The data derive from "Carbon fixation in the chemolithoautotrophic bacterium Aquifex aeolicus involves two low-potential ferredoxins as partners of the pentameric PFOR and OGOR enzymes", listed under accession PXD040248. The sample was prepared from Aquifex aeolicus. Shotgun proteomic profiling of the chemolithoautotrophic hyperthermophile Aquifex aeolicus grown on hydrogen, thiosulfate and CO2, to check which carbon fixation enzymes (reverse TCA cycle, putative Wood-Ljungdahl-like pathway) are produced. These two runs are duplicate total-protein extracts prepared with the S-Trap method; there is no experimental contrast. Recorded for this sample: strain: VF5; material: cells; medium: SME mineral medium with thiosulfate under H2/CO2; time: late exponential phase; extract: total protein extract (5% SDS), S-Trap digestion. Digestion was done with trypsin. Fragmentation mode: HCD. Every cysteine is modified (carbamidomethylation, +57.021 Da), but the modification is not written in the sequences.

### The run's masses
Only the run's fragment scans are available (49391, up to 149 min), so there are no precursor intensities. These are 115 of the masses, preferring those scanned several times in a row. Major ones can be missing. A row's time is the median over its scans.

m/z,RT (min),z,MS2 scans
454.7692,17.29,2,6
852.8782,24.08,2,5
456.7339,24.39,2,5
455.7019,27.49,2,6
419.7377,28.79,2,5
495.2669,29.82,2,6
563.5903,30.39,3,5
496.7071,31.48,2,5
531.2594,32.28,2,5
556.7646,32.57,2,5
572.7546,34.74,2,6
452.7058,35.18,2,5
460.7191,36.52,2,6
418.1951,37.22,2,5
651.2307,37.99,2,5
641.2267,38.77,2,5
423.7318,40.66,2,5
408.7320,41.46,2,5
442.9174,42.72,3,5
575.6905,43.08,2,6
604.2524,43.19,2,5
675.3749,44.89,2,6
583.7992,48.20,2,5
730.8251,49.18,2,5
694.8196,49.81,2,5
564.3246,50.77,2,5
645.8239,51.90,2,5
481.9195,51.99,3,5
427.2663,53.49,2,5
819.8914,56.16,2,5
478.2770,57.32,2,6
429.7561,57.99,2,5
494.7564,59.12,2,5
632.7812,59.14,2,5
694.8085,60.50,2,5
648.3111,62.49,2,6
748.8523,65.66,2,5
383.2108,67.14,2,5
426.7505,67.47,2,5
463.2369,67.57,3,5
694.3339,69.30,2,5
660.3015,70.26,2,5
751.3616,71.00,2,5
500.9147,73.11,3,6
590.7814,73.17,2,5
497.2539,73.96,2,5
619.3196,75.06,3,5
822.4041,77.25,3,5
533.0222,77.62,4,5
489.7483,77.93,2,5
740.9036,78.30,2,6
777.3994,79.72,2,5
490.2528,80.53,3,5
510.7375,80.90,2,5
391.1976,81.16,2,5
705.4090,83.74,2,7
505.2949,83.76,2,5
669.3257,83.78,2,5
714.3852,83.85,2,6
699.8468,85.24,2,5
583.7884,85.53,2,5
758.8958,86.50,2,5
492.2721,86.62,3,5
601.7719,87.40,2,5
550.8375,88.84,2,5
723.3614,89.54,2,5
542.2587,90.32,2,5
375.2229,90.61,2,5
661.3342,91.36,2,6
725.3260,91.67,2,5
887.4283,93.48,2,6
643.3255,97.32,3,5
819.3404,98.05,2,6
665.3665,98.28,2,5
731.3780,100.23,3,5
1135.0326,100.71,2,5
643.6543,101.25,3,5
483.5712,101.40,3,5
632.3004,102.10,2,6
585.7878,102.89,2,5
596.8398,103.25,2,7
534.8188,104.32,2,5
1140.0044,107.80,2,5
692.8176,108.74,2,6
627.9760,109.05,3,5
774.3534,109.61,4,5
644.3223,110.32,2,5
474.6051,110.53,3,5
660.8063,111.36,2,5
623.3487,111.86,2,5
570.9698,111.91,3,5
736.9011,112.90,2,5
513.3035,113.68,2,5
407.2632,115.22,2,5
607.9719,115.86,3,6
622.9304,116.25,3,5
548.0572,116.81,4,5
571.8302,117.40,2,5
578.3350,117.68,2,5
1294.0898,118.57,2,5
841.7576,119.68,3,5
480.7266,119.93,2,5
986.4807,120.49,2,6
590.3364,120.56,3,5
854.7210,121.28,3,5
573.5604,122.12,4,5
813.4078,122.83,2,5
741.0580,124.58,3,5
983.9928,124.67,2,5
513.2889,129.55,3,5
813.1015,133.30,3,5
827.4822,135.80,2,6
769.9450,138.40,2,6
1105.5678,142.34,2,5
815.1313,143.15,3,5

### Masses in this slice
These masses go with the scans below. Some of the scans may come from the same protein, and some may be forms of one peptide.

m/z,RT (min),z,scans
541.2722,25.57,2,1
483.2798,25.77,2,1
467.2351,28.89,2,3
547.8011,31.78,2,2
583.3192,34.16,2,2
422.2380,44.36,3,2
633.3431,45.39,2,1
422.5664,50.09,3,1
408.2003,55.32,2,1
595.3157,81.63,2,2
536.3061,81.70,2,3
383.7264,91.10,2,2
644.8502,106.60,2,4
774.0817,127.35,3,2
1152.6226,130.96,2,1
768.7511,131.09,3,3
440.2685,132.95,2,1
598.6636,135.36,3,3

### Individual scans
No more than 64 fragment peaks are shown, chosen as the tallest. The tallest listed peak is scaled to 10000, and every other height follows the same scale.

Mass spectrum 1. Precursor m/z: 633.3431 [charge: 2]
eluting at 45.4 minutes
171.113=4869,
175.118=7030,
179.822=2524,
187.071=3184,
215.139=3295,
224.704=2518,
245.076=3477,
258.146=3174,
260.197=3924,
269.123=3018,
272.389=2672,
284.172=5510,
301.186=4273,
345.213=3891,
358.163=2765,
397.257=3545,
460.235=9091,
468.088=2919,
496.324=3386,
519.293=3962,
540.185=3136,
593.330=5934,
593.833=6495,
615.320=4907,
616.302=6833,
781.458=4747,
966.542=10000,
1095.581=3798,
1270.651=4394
Hits:
1. VAEGGAN(+0.98)AVVLHK | 85%
From: 2-amino-3,7-dideoxy-D-threo-hept-6-ulosonate synthase (aroA', O67506)
Assigned peaks: 284.17 y2 | 397.26 y3 | 496.32 y4 | 781.46 y7 | 966.54 y10 | 1095.58 y11 | 171.11 b2

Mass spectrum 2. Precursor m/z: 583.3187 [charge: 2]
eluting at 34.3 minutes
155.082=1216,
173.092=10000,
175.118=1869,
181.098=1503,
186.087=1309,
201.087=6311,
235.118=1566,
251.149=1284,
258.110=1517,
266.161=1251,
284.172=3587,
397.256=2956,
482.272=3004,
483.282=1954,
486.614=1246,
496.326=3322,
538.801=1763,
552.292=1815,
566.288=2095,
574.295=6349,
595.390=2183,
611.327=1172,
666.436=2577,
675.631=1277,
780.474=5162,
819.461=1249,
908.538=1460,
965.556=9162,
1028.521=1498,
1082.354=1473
Relative to scan 1, this peptide measures about 100.05 Da lighter. Recurring here: that scan's y2, y3 and y4.
Hits:
1. AEGGANAVVLHK | 99%
From: 2-amino-3,7-dideoxy-D-threo-hept-6-ulosonate synthase (aroA', O67506)
Assigned peaks: 284.17 y2 | 397.26 y3 | 496.33 y4 | 595.39 y5 | 666.44 y6 | 780.47 y7 | 908.54 y9 | 965.56 y10 | 483.28 y10 2+ | 201.09 b2 | 258.11 b3 | 266.16 y2-H2O | 538.80 y11-H2O 2+ | 173.09 a2 | 186.09 int(AN) | 251.15 int(LH)

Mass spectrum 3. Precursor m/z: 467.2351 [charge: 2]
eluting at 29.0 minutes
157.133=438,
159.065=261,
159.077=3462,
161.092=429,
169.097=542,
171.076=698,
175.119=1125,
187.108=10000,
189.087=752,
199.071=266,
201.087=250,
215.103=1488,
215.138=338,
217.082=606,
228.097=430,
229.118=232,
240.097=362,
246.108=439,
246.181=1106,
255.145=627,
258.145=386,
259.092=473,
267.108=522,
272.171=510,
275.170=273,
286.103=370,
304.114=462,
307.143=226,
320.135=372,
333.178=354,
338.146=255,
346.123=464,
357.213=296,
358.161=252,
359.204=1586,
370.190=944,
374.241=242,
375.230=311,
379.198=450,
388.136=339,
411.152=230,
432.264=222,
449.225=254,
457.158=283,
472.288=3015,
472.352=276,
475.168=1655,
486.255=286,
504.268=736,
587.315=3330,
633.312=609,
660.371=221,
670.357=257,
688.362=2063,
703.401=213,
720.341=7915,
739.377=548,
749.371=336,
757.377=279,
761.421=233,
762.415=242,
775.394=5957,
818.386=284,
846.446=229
Hits:
1. SASTDLSPR | 99%
From: 2-amino-3,7-dideoxy-D-threo-hept-6-ulosonate synthase (aroA', O67506)
Assigned peaks: 175.12 y1 | 272.17 y2 | 359.20 y3 | 472.29 y4 | 587.32 y5 | 688.36 y6 | 775.39 y7 | 159.08 b2 | 246.11 b3 | 255.15 y2-NH3 | 670.36 y6-H2O | 379.20 y7-H2O 2+ | 228.10 b3-H2O | 286.10 int(STD-H2O) | 304.11 int(STD)

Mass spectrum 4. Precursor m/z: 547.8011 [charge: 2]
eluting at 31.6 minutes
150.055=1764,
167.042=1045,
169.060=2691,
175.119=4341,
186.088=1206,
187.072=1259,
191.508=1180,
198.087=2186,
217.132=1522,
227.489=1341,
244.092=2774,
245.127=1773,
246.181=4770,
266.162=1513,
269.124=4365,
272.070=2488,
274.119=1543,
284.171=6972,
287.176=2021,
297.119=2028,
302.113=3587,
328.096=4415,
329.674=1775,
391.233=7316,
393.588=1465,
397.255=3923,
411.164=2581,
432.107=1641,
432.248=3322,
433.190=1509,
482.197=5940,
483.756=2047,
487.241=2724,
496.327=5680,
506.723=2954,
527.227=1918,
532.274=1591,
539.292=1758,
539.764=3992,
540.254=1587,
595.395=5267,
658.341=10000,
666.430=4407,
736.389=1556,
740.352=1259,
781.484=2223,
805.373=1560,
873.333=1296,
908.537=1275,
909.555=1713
Against scan 2, this peptide measures about 71.04 Da lighter. The peaks in common include scan 2's y2, y3, y4, y5, y6 and y9. Shifted by that mass: scan 2's b3 to 187.07 (b2 here).
Hits:
1. EGGANAVVLHK | 99%
From: 2-amino-3,7-dideoxy-D-threo-hept-6-ulosonate synthase (aroA', O67506)
Assigned peaks: 284.17 y2 | 397.26 y3 | 496.33 y4 | 595.40 y5 | 666.43 y6 | 908.54 y9 | 187.07 b2 | 244.09 b3 | 266.16 y2-H2O | 169.06 b2-H2O | 297.12 b4-H2O | 411.16 b5-H2O | 482.20 b6-H2O | 539.29 parent-NH3 2+ | 186.09 int(GGA)

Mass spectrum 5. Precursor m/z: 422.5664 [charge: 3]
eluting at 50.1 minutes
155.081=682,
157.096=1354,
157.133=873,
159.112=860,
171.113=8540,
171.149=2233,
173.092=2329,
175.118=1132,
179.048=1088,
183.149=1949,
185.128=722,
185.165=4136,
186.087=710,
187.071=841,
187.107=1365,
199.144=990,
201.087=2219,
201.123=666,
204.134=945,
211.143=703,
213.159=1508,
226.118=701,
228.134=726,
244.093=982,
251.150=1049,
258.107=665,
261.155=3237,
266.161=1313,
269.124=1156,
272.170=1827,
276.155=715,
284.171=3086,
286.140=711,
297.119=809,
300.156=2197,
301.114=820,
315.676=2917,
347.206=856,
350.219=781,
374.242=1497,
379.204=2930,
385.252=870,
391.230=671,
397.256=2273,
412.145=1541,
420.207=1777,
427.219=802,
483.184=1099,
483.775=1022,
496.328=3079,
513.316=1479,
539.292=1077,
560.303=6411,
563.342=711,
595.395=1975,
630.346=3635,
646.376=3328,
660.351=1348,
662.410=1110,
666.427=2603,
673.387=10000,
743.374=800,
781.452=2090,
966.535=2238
The same neutral mass as scan 1, in a different charge state, but 5 min later. The peaks in common include that scan's b2, y2, y3, y4, y7 and y10.
Hits:
1. VAEGGAN(+0.98)AVVLHK | 99%
From: 2-amino-3,7-dideoxy-D-threo-hept-6-ulosonate synthase (aroA', O67506)
Assigned peaks: 284.17 y2 | 397.26 y3 | 496.33 y4 | 595.40 y5 | 666.43 y6 | 781.45 y7 | 391.23 y7 2+ | 966.54 y10 | 483.78 y10 2+ | 171.11 b2 | 300.16 b3 | 560.30 b12 2+ | 266.16 y2-H2O | 539.29 y11-H2O 2+ | 186.09 int(GGA) | 244.09 int(EGG) | 258.11 int(AEG) | 286.14 int(N(+0.98)AV) | 301.11 int(GGAN(+0.98)) | 350.22 int(VLH)

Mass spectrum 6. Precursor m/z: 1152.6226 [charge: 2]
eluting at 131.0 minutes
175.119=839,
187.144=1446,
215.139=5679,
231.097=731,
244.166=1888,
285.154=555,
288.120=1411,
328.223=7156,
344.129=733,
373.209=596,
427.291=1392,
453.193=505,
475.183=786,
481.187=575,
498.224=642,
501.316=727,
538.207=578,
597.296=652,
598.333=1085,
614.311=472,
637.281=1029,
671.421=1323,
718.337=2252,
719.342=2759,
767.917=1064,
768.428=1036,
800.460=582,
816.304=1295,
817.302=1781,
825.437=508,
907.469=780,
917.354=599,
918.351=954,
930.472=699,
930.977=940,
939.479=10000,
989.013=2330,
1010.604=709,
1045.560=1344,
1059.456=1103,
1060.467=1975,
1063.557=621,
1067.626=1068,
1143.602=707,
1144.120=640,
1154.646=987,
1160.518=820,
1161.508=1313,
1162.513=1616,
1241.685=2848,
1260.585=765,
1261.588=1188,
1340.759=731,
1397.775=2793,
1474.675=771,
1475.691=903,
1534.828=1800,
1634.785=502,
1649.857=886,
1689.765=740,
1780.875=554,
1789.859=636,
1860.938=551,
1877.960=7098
Hits:
1. TIIVPMDHGVSSGPIEGIVNIR | 99%
From: 2-amino-3,7-dideoxy-D-threo-hept-6-ulosonate synthase (aroA', O67506)
Assigned peaks: 175.12 y1 | 501.32 y4 | 671.42 y6 | 800.46 y7 | 1010.60 y9 | 1067.63 y10 | 1154.65 y11 | 1241.69 y12 | 1340.76 y13 | 1397.78 y14 | 1534.83 y15 | 767.92 y15 2+ | 1649.86 y16 | 825.44 y16 2+ | 1780.88 y17 | 1877.96 y18 | 939.48 y18 2+ | 989.01 y19 2+ | 1045.56 y20 2+ | 215.14 b2 | 328.22 b3 | 427.29 b4 | 907.47 b8 | 1063.56 b10 | 1860.94 y18-NH3 | 930.47 y18-H2O 2+ | 930.98 y18-NH3 2+ | 187.14 a2 | 1143.60 parent-H2O 2+ | 1144.12 parent-NH3 2+ | 344.13 int(PMD) | 481.19 int(PMDH) | 538.21 int(PMDHG)

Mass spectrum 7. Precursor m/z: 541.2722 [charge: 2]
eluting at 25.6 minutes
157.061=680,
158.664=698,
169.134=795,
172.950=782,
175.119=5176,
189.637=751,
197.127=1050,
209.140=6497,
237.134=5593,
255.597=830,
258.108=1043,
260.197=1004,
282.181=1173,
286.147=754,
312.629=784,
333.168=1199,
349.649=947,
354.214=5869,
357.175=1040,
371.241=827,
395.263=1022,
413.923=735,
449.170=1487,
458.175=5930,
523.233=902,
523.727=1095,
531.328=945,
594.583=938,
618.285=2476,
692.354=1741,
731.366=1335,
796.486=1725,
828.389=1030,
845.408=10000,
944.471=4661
Hits:
1. HVNIGAEGER | 99%
From: 2-amino-3,7-dideoxy-D-threo-hept-6-ulosonate synthase (aroA', O67506)
Assigned peaks: 175.12 y1 | 618.29 y6 | 731.37 y7 | 845.41 y8 | 944.47 y9 | 237.13 b2 | 286.15 y2-H2O | 828.39 y8-NH3 | 333.17 b3-H2O | 209.14 a2 | 258.11 int(GAE)

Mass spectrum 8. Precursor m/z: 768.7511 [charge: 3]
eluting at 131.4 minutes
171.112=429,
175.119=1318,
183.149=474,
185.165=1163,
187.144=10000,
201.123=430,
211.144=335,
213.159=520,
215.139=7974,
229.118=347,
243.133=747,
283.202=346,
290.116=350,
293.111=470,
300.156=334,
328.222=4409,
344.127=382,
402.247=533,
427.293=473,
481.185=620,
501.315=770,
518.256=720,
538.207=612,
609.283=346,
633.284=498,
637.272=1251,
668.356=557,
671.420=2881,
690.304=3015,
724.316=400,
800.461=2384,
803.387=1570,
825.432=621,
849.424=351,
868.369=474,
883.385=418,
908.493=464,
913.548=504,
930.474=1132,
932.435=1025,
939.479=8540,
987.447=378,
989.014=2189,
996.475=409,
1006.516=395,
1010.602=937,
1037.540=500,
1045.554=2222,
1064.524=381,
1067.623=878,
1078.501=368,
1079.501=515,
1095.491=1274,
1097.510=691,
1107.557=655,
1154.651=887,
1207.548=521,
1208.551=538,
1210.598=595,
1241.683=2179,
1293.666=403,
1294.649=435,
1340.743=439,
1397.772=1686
Same neutral mass as scan 6, in a different charge state and at about the same time. Recurring here: that scan's y11, y12, y13, y14, y16 2+, y18 2+, y19 2+ and y20 2+.
Hits:
1. TIIVPMDHGVSSGPIEGIVNIR | 99%
From: 2-amino-3,7-dideoxy-D-threo-hept-6-ulosonate synthase (aroA', O67506)
Assigned peaks: 175.12 y1 | 402.25 y3 | 501.32 y4 | 671.42 y6 | 800.46 y7 | 913.55 y8 | 1010.60 y9 | 1067.62 y10 | 1154.65 y11 | 1241.68 y12 | 1340.74 y13 | 1397.77 y14 | 825.43 y16 2+ | 939.48 y18 2+ | 989.01 y19 2+ | 1045.55 y20 2+ | 215.14 b2 | 328.22 b3 | 427.29 b4 | 1294.65 b13 | 930.47 y18-H2O 2+ | 187.14 a2 | 171.11 int(GI) | 183.15 int(PI-CO) | 185.17 int(IV-CO) | 211.14 int(PI) | 213.16 int(IV) | 243.13 int(IE) | 300.16 int(IEG) | 344.13 int(PMD) | 481.19 int(PMDH) | 538.21 int(PMDHG) | 637.27 int(PMDHGV)

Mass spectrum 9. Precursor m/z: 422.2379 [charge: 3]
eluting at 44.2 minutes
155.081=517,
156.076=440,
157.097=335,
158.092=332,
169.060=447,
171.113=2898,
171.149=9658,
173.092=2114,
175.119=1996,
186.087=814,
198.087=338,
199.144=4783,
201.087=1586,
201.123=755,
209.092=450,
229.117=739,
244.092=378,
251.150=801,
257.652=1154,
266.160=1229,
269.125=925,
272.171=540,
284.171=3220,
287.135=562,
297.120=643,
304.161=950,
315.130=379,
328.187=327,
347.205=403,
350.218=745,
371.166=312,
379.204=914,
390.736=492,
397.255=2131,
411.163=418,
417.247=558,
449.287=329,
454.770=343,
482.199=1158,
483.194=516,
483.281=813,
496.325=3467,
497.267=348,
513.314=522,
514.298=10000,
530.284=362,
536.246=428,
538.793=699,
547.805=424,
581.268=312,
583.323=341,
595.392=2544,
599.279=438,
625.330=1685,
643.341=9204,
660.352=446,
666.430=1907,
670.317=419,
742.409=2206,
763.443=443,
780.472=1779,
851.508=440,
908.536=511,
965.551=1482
Against scan 1, the neutral mass is about 0.98 Da lighter. The peaks in common include scan 1's b2, y2, y3 and y4. Moved by the same mass: scan 1's y7 to 780.47, y10 to 965.55.
Hits:
1. VAEGGANAVVLHK | 99%
From: 2-amino-3,7-dideoxy-D-threo-hept-6-ulosonate synthase (aroA', O67506)
Assigned peaks: 284.17 y2 | 397.26 y3 | 496.33 y4 | 595.39 y5 | 666.43 y6 | 780.47 y7 | 390.74 y7 2+ | 851.51 y8 | 908.54 y9 | 454.77 y9 2+ | 965.55 y10 | 483.28 y10 2+ | 547.81 y11 2+ | 583.32 y12 2+ | 171.11 b2 | 599.28 b7 | 670.32 b8 | 266.16 y2-H2O | 763.44 y7-NH3 | 538.79 y11-H2O 2+ | 581.27 b7-H2O | 186.09 int(GGA) | 244.09 int(EGG) | 315.13 int(AEGG) | 350.22 int(VLH) | 449.29 int(VVLH)

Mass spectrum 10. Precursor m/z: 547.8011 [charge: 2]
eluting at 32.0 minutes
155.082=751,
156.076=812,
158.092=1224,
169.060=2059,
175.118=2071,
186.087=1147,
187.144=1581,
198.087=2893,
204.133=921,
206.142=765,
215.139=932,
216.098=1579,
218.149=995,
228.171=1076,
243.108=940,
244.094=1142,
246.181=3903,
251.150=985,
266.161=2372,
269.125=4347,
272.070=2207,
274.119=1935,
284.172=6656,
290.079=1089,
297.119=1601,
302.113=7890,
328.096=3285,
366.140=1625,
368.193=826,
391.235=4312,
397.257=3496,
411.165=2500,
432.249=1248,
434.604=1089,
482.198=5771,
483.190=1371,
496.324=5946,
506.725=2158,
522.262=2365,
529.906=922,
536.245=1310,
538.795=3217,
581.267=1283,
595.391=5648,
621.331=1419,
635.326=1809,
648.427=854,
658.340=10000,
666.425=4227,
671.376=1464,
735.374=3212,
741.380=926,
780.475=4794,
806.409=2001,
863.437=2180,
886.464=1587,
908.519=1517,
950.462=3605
Same precursor as scan 4 and at about the same time. The peaks in common include scan 4's b3, y2, y3, y4, y5, y6 and y9.
Hits:
1. EGGANAVVLHK | 99%
From: 2-amino-3,7-dideoxy-D-threo-hept-6-ulosonate synthase (aroA', O67506)
Assigned peaks: 284.17 y2 | 397.26 y3 | 496.32 y4 | 595.39 y5 | 666.43 y6 | 780.48 y7 | 908.52 y9 | 244.09 b3 | 266.16 y2-H2O | 169.06 b2-H2O | 297.12 b4-H2O | 411.17 b5-H2O | 482.20 b6-H2O | 483.19 b6-NH3 | 581.27 b7-H2O | 216.10 a3 | 538.80 parent-H2O 2+ | 186.09 int(GGA) | 243.11 int(GAN)

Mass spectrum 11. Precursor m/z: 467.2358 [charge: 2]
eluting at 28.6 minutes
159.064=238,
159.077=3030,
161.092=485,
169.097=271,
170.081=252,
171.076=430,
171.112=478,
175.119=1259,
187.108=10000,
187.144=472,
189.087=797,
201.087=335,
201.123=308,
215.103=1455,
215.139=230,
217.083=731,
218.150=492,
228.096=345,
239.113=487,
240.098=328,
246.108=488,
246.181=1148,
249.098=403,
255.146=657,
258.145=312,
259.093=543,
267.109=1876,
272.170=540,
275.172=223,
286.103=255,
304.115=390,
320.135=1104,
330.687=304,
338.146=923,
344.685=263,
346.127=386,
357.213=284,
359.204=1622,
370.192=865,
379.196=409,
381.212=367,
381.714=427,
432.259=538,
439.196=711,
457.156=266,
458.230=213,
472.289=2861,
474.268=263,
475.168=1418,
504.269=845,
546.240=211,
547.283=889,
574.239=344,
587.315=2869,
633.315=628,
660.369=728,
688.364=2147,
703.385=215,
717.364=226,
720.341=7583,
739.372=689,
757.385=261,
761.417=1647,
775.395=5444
The same precursor as scan 3 and at about the same time. Recurring here: scan 3's b3, y1, y2, y3, y4, y5, y6 and y7.
Hits:
1. SASTDLSPR | 99%
From: 2-amino-3,7-dideoxy-D-threo-hept-6-ulosonate synthase (aroA', O67506)
Assigned peaks: 175.12 y1 | 272.17 y2 | 359.20 y3 | 472.29 y4 | 587.32 y5 | 688.36 y6 | 344.69 y6 2+ | 775.40 y7 | 159.08 b2 | 246.11 b3 | 255.15 y2-NH3 | 757.39 y7-H2O | 379.20 y7-H2O 2+ | 228.10 b3-H2O | 458.23 parent-H2O 2+ | 286.10 int(STD-H2O) | 304.12 int(STD)

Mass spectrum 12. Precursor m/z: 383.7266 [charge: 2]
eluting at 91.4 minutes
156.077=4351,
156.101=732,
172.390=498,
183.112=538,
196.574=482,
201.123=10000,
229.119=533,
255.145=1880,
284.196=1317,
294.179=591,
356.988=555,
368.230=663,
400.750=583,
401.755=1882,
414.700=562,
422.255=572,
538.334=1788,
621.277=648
Hits:
1. DIGLIVH | 95%
From: 2-amino-3,7-dideoxy-D-threo-hept-6-ulosonate synthase (aroA', O67506)
Assigned peaks: 156.08 y1 | 255.15 y2 | 368.23 y3 | 538.33 y5 | 229.12 b2 | 201.12 a2 | 284.20 int(IGL)

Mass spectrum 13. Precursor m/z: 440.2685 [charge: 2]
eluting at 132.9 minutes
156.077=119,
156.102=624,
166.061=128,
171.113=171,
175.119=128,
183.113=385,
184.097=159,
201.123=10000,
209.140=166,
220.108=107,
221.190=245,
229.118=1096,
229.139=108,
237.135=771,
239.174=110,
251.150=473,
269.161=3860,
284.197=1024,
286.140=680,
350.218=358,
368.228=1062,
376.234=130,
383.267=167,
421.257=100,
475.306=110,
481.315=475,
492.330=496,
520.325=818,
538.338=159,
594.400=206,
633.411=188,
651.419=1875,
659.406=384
Compared with scan 12, this peptide measures about 113.08 Da heavier. Shared peaks include that scan's b2. Moved by the same mass: that scan's y1 to 269.16 (y2 here), y2 to 368.23 (y3 here), y3 to 481.32 (y4 here), y5 to 651.42 (y6 here).
Hits:
1. DIGLIVHL | 99%
From: 2-amino-3,7-dideoxy-D-threo-hept-6-ulosonate synthase (aroA', O67506)
Assigned peaks: 269.16 y2 | 368.23 y3 | 481.32 y4 | 594.40 y5 | 651.42 y6 | 229.12 b2 | 286.14 b3 | 251.15 y2-H2O | 350.22 y3-H2O | 201.12 a2 | 171.11 int(IG) | 209.14 int(VH-CO) | 237.14 int(VH) | 284.20 int(IGL) | 383.27 int(GLIV)

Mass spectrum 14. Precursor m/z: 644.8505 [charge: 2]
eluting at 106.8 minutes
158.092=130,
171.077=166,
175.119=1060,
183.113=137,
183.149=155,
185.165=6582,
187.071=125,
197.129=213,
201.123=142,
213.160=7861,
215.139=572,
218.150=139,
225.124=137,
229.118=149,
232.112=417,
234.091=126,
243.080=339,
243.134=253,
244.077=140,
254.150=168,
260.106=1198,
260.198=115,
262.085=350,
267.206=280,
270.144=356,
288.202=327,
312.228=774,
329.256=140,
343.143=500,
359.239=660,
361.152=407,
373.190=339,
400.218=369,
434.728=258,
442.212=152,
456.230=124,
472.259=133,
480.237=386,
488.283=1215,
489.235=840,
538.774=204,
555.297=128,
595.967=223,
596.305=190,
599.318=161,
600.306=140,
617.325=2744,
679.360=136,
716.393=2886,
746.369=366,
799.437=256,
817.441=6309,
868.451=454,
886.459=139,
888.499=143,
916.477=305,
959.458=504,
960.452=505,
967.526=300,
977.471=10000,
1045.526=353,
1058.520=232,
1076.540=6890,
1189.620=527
Hits:
1. VLVCTVEEAIR | 99%
From: 2-amino-3,7-dideoxy-D-threo-hept-6-ulosonate synthase (aroA', O67506)
Assigned peaks: 175.12 y1 | 288.20 y2 | 359.24 y3 | 488.28 y4 | 617.33 y5 | 716.39 y6 | 817.44 y7 | 977.47 y8 | 489.24 y8 2+ | 1076.54 y9 | 538.77 y9 2+ | 1189.62 y10 | 213.16 b2 | 312.23 b3 | 472.26 b4 | 158.09 y1-NH3 | 599.32 y5-H2O | 799.44 y7-H2O | 400.22 y7-H2O 2+ | 959.46 y8-H2O | 960.45 y8-NH3 | 480.24 y8-H2O 2+ | 1058.52 y9-H2O | 555.30 b5-H2O | 185.17 a2 | 183.11 int(TV-H2O) | 201.12 int(TV) | 229.12 int(VE) | 232.11 int(VC-CO) | 234.09 int(CT-CO) | 244.08 int(CT-H2O) | 260.11 int(VC) | 262.09 int(CT) | 343.14 int(VCT-H2O) | 361.15 int(VCT) | 373.19 int(LVC)

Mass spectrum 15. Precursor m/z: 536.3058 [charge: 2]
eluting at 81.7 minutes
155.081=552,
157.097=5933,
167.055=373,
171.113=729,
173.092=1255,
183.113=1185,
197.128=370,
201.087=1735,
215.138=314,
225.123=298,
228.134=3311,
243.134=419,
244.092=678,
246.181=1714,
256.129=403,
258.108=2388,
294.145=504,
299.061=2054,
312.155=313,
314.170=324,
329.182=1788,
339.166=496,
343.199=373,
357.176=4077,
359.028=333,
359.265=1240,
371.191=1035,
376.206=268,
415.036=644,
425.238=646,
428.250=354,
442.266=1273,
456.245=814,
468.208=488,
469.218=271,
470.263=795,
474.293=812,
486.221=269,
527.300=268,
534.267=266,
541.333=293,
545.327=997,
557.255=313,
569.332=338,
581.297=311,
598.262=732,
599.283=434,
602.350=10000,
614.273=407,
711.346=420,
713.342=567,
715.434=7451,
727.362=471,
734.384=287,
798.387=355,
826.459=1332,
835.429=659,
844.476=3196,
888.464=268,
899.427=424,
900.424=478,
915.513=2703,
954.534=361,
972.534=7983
Hits:
1. VGAELGADIVK | 99%
From: 2-amino-3,7-dideoxy-D-threo-hept-6-ulosonate synthase (aroA', O67506)
Assigned peaks: 246.18 y2 | 359.27 y3 | 474.29 y4 | 545.33 y5 | 602.35 y6 | 715.43 y7 | 844.48 y8 | 915.51 y9 | 972.53 y10 | 157.10 b2 | 228.13 b3 | 357.18 b4 | 470.26 b5 | 713.34 b8 | 826.46 y8-H2O | 339.17 b4-H2O | 329.18 a4 | 442.27 a5 | 527.30 parent-H2O 2+ | 171.11 int(LG) | 173.09 int(AE-CO) | 201.09 int(AE) | 215.14 int(EL-CO) | 225.12 int(EL-H2O) | 243.13 int(EL) | 244.09 int(GAD) | 258.11 int(GAE) | 314.17 int(AEL) | 371.19 int(GAEL)

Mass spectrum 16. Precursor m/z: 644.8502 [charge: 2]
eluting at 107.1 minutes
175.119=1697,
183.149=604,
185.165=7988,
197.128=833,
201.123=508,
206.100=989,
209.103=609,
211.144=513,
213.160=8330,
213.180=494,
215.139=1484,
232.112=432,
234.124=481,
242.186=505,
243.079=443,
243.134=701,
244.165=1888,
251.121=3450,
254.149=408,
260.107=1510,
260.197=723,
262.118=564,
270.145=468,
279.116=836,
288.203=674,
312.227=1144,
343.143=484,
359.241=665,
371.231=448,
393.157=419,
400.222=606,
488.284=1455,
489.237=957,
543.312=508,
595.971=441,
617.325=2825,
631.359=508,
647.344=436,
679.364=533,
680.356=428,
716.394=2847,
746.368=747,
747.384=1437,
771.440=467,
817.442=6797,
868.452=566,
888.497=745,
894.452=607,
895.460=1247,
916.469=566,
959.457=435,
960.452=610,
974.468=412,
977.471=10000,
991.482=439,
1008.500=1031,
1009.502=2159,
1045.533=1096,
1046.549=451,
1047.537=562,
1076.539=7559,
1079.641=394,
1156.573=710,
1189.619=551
The same precursor as scan 14 and at about the same time. The peaks in common include that scan's y4, y5, y6, y7, y8, y8 2+, y9 and y10.
Hits:
1. VLVCTVEEAIR | 99%
From: 2-amino-3,7-dideoxy-D-threo-hept-6-ulosonate synthase (aroA', O67506)
Assigned peaks: 175.12 y1 | 288.20 y2 | 359.24 y3 | 488.28 y4 | 617.33 y5 | 716.39 y6 | 817.44 y7 | 977.47 y8 | 489.24 y8 2+ | 1076.54 y9 | 1189.62 y10 | 213.16 b2 | 312.23 b3 | 400.22 y7-H2O 2+ | 959.46 y8-H2O | 960.45 y8-NH3 | 185.17 a2 | 201.12 int(TV) | 232.11 int(VC-CO) | 260.11 int(VC)
Probably co-isolated: MFNFTEEQIK, charge 2, m/z 643.81; its peaks: 260.20 y2 | 279.12 b2 | 393.16 b3 | 747.38 y6 | 894.45 y7 | 1008.50 y8

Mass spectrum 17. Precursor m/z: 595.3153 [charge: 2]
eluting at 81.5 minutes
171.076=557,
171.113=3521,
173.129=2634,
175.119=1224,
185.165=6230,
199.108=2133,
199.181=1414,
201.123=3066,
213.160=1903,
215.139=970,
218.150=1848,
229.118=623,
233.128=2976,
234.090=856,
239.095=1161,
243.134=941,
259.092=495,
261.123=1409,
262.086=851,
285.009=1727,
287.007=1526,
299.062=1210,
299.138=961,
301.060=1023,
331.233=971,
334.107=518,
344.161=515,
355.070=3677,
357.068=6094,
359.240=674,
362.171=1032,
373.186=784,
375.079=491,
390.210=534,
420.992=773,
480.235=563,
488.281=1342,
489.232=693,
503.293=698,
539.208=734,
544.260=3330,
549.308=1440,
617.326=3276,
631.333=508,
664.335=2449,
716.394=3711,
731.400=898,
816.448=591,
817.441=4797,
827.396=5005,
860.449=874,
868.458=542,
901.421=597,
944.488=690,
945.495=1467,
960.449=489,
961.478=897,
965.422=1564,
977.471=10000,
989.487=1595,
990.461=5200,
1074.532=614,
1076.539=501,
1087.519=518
Against scan 16, this peptide measures about 99.07 Da lighter. Recurring here: that scan's y1, y3, y4, y5, y6, y7, y8 and y9. Moved by the same mass: that scan's b3 to 213.16 (b2 here).
Hits:
1. LVCTVEEAIR | 99%
From: 2-amino-3,7-dideoxy-D-threo-hept-6-ulosonate synthase (aroA', O67506)
Assigned peaks: 175.12 y1 | 359.24 y3 | 488.28 y4 | 617.33 y5 | 716.39 y6 | 817.44 y7 | 977.47 y8 | 1076.54 y9 | 213.16 b2 | 960.45 y8-NH3 | 480.24 y8-H2O 2+ | 185.17 a2

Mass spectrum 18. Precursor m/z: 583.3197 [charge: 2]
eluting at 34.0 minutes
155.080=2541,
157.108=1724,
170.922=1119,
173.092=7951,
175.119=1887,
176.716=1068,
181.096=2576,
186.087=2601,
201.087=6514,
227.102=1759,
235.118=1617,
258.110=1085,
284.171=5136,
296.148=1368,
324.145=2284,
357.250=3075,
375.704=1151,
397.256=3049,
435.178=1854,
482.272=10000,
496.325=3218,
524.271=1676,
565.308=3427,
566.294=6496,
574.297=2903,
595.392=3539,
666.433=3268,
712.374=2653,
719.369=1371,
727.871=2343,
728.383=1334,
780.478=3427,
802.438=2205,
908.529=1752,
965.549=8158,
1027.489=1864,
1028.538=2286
Same precursor as scan 2 and at about the same time. Recurring here: that scan's y2, y3, y4, y5, y6, y7, y9 and y10.
Hits:
1. AEGGANAVVLHK | 99%
From: 2-amino-3,7-dideoxy-D-threo-hept-6-ulosonate synthase (aroA', O67506)
Assigned peaks: 284.17 y2 | 397.26 y3 | 496.33 y4 | 595.39 y5 | 666.43 y6 | 780.48 y7 | 908.53 y9 | 965.55 y10 | 201.09 b2 | 258.11 b3 | 173.09 a2 | 186.09 int(AN)

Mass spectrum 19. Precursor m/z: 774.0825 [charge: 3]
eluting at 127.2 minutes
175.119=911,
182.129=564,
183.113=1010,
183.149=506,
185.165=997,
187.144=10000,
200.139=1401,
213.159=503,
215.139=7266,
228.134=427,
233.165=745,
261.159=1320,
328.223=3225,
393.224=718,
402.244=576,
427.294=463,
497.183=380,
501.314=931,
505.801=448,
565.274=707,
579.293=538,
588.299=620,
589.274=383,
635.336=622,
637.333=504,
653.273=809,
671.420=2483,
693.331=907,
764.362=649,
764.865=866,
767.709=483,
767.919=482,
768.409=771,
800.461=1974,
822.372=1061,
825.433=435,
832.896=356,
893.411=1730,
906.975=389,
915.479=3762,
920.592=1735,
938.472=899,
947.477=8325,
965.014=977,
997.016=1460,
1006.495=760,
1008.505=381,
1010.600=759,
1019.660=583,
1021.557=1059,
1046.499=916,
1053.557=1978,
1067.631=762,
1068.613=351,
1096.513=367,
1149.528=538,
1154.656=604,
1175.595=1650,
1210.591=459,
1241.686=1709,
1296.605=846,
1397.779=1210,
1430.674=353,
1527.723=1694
Compared with scan 8, the neutral mass is about 15.99 Da heavier. Shared peaks include scan 8's y4, y6, y7, y9, y11, y12, y14 and y16 2+. Moved by the same mass, divided by the ion's charge: that scan's y18 2+ to 947.48, y19 2+ to 997.02, y20 2+ to 1053.56.
Hits:
1. TIIVPM(+15.99)DHGVSSGPIEGIVNIR | 99%
From: 2-amino-3,7-dideoxy-D-threo-hept-6-ulosonate synthase (aroA', O67506)
Assigned peaks: 175.12 y1 | 402.24 y3 | 501.31 y4 | 671.42 y6 | 800.46 y7 | 1010.60 y9 | 505.80 y9 2+ | 1154.66 y11 | 1241.69 y12 | 1397.78 y14 | 767.92 y15 2+ | 825.43 y16 2+ | 947.48 y18 2+ | 997.02 y19 2+ | 1053.56 y20 2+ | 215.14 b2 | 328.22 b3 | 427.29 b4 | 915.48 y18-CH4SO 2+ | 938.47 y18-H2O 2+ | 965.01 y19-CH4SO 2+ | 1021.56 y20-CH4SO 2+ | 1008.51 b20-NH3 2+ | 187.14 a2 | 768.41 parent-NH3 3+ | 185.17 int(IV-CO) | 213.16 int(IV) | 497.18 int(PM(+15.99)DH) | 653.27 int(PM(+15.99)DHGV)
Probably co-isolated: QVGADAIHPGYGFLAENADFAR, charge 3, m/z 773.71; its peaks: 228.13 b2 | 393.22 y3 | 693.33 y6 | 822.37 y7 | 893.41 y8 | 1006.50 y9 | 1210.59 y11 | 1430.67 y13 | 1527.72 y14

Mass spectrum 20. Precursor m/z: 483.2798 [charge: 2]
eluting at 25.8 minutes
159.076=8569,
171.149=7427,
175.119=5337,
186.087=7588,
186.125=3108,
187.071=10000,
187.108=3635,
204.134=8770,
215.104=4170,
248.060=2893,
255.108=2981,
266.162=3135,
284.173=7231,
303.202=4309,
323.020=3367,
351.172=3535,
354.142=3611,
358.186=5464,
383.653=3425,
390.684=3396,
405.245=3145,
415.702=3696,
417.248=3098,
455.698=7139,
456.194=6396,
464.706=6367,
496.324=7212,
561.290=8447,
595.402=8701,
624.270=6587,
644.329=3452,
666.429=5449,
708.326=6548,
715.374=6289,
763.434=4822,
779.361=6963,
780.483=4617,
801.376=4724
Relative to scan 4, this peptide measures about 129.04 Da lighter. The peaks in common include scan 4's y2, y4, y5 and y6.
Hits:
1. GGANAVVLHK | 99%
From: 2-amino-3,7-dideoxy-D-threo-hept-6-ulosonate synthase (aroA', O67506)
Assigned peaks: 284.17 y2 | 496.32 y4 | 595.40 y5 | 666.43 y6 | 780.48 y7 | 186.09 b3 | 266.16 y2-H2O | 763.43 y7-NH3 | 354.14 b5-NH3

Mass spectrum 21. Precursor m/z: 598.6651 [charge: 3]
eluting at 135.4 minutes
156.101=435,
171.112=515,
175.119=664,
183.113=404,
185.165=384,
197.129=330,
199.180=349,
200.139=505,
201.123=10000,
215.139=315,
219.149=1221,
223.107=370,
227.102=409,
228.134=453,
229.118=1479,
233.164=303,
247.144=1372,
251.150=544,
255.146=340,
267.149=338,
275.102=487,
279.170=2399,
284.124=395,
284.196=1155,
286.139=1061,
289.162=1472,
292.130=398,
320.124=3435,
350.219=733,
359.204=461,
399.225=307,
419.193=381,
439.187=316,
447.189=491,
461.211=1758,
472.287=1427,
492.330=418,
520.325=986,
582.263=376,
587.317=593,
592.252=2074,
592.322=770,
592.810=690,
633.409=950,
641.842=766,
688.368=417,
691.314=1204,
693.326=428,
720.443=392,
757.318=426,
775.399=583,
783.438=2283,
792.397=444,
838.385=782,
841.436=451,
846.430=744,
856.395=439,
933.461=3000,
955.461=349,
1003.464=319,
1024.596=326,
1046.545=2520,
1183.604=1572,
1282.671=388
Compared with scan 11, this peptide measures about 860.52 Da heavier. Recurring here: scan 11's y1, y3, y4, y5, y6 and y7.
Hits:
1. DIGLIVHLSASTDLSPR | 99%
From: 2-amino-3,7-dideoxy-D-threo-hept-6-ulosonate synthase (aroA', O67506)
Assigned peaks: 175.12 y1 | 359.20 y3 | 472.29 y4 | 587.32 y5 | 688.37 y6 | 775.40 y7 | 846.43 y8 | 933.46 y9 | 1046.55 y10 | 1183.60 y11 | 1282.67 y12 | 641.84 y12 2+ | 783.44 y15 2+ | 229.12 b2 | 286.14 b3 | 399.23 b4 | 255.15 y2-NH3 | 228.13 y4-NH3 2+ | 201.12 a2 | 171.11 int(IG) | 251.15 int(HL) | 284.20 int(IGL) | 350.22 int(IVH)

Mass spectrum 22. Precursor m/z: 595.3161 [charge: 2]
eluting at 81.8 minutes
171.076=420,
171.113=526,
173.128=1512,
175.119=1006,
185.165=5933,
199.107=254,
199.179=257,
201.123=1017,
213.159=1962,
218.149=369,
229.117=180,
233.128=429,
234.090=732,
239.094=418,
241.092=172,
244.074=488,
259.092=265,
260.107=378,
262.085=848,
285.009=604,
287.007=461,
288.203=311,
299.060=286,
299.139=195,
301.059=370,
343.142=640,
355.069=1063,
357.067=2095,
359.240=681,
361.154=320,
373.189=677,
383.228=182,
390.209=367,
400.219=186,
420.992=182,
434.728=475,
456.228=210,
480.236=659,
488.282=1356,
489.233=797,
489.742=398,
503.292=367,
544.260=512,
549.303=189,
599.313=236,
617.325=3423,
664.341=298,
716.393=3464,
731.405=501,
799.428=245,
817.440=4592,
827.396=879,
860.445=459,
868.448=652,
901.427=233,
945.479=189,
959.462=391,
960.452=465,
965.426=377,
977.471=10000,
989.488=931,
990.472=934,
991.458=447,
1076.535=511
The same precursor as scan 17 and at about the same time. The peaks in common include that scan's y1, y3, y4, y5, y6, y7, y8 and y9.
Hits:
1. LVCTVEEAIR | 99%
From: 2-amino-3,7-dideoxy-D-threo-hept-6-ulosonate synthase (aroA', O67506)
Assigned peaks: 175.12 y1 | 288.20 y2 | 359.24 y3 | 488.28 y4 | 617.33 y5 | 716.39 y6 | 817.44 y7 | 977.47 y8 | 1076.54 y9 | 213.16 b2 | 373.19 b3 | 599.31 y5-H2O | 799.43 y7-H2O | 400.22 y7-H2O 2+ | 959.46 y8-H2O | 960.45 y8-NH3 | 480.24 y8-H2O 2+ | 456.23 b4-H2O | 185.17 a2 | 173.13 int(TV-CO) | 201.12 int(TV) | 229.12 int(VE) | 234.09 int(CT-CO) | 244.07 int(CT-H2O) | 259.09 int(EE) | 260.11 int(VC) | 262.09 int(CT) | 343.14 int(VCT-H2O) | 361.15 int(VCT)

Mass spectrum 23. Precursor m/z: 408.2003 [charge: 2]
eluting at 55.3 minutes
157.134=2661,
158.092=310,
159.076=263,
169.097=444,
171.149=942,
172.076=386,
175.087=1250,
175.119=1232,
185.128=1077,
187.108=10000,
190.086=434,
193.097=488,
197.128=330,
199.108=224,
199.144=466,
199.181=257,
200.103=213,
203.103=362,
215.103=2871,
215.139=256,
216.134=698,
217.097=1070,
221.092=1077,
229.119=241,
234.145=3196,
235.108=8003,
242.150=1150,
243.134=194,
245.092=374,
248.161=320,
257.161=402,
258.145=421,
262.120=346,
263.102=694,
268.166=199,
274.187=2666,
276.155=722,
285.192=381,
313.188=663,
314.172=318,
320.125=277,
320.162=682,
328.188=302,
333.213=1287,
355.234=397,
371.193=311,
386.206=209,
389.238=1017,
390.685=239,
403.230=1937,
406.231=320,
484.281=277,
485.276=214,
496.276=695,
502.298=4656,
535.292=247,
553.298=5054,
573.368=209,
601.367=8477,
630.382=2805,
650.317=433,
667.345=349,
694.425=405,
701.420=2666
Hits:
1. DFGYVSK | 95%
From: 2-amino-3,7-dideoxy-D-threo-hept-6-ulosonate synthase (aroA', O67506)
Assigned peaks: 234.15 y2 | 333.21 y3 | 496.28 y4 | 553.30 y5 | 263.10 b2 | 320.13 b3 | 216.13 y2-H2O | 535.29 y5-H2O | 245.09 b2-H2O | 235.11 a2 | 320.16 int(GYV)
Probably co-isolated: DVVVEVR, charge 2, m/z 408.23; its peaks: 175.12 y1 | 215.10 b2 | 274.19 y2 | 314.17 b3 | 403.23 y3 | 502.30 y4 | 601.37 y5

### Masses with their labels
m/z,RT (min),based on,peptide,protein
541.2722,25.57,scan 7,HVNIGAEGER,aroA'
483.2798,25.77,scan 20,GGANAVVLHK,aroA'
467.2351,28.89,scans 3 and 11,SASTDLSPR,aroA'
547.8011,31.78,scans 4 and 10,EGGANAVVLHK,aroA'
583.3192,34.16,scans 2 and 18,AEGGANAVVLHK,aroA'
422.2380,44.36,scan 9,VAEGGANAVVLHK,aroA'
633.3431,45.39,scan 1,VAEGGAN(+0.98)AVVLHK,aroA'
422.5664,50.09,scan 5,VAEGGAN(+0.98)AVVLHK,aroA'
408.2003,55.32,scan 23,DFGYVSK,aroA'
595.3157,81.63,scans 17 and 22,LVCTVEEAIR,aroA'
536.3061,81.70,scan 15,VGAELGADIVK,aroA'
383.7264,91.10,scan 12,DIGLIVH,aroA'
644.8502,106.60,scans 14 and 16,VLVCTVEEAIR,aroA'
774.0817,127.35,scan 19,TIIVPM(+15.99)DHGVSSGPIEGIVNIR,aroA'
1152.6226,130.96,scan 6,TIIVPMDHGVSSGPIEGIVNIR,aroA'
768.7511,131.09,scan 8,TIIVPMDHGVSSGPIEGIVNIR,aroA'
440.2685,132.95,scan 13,DIGLIVHL,aroA'
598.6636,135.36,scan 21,DIGLIVHLSASTDLSPR,aroA'

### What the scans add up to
- Scans 1, 2, 3, 4, 5, 6, 7, 8, 9, 10, 11, 12, 13, 14, 15, 16, 17, 18, 19, 20, 21, 22 and 23: 14 peptides of 2-amino-3,7-dideoxy-D-threo-hept-6-ulosonate synthase (aroA', O67506). These scans cover residues 20-41, 47-59, 72-88, 93-103, 112-121, 126-132 and 167-177 of its 264 residues.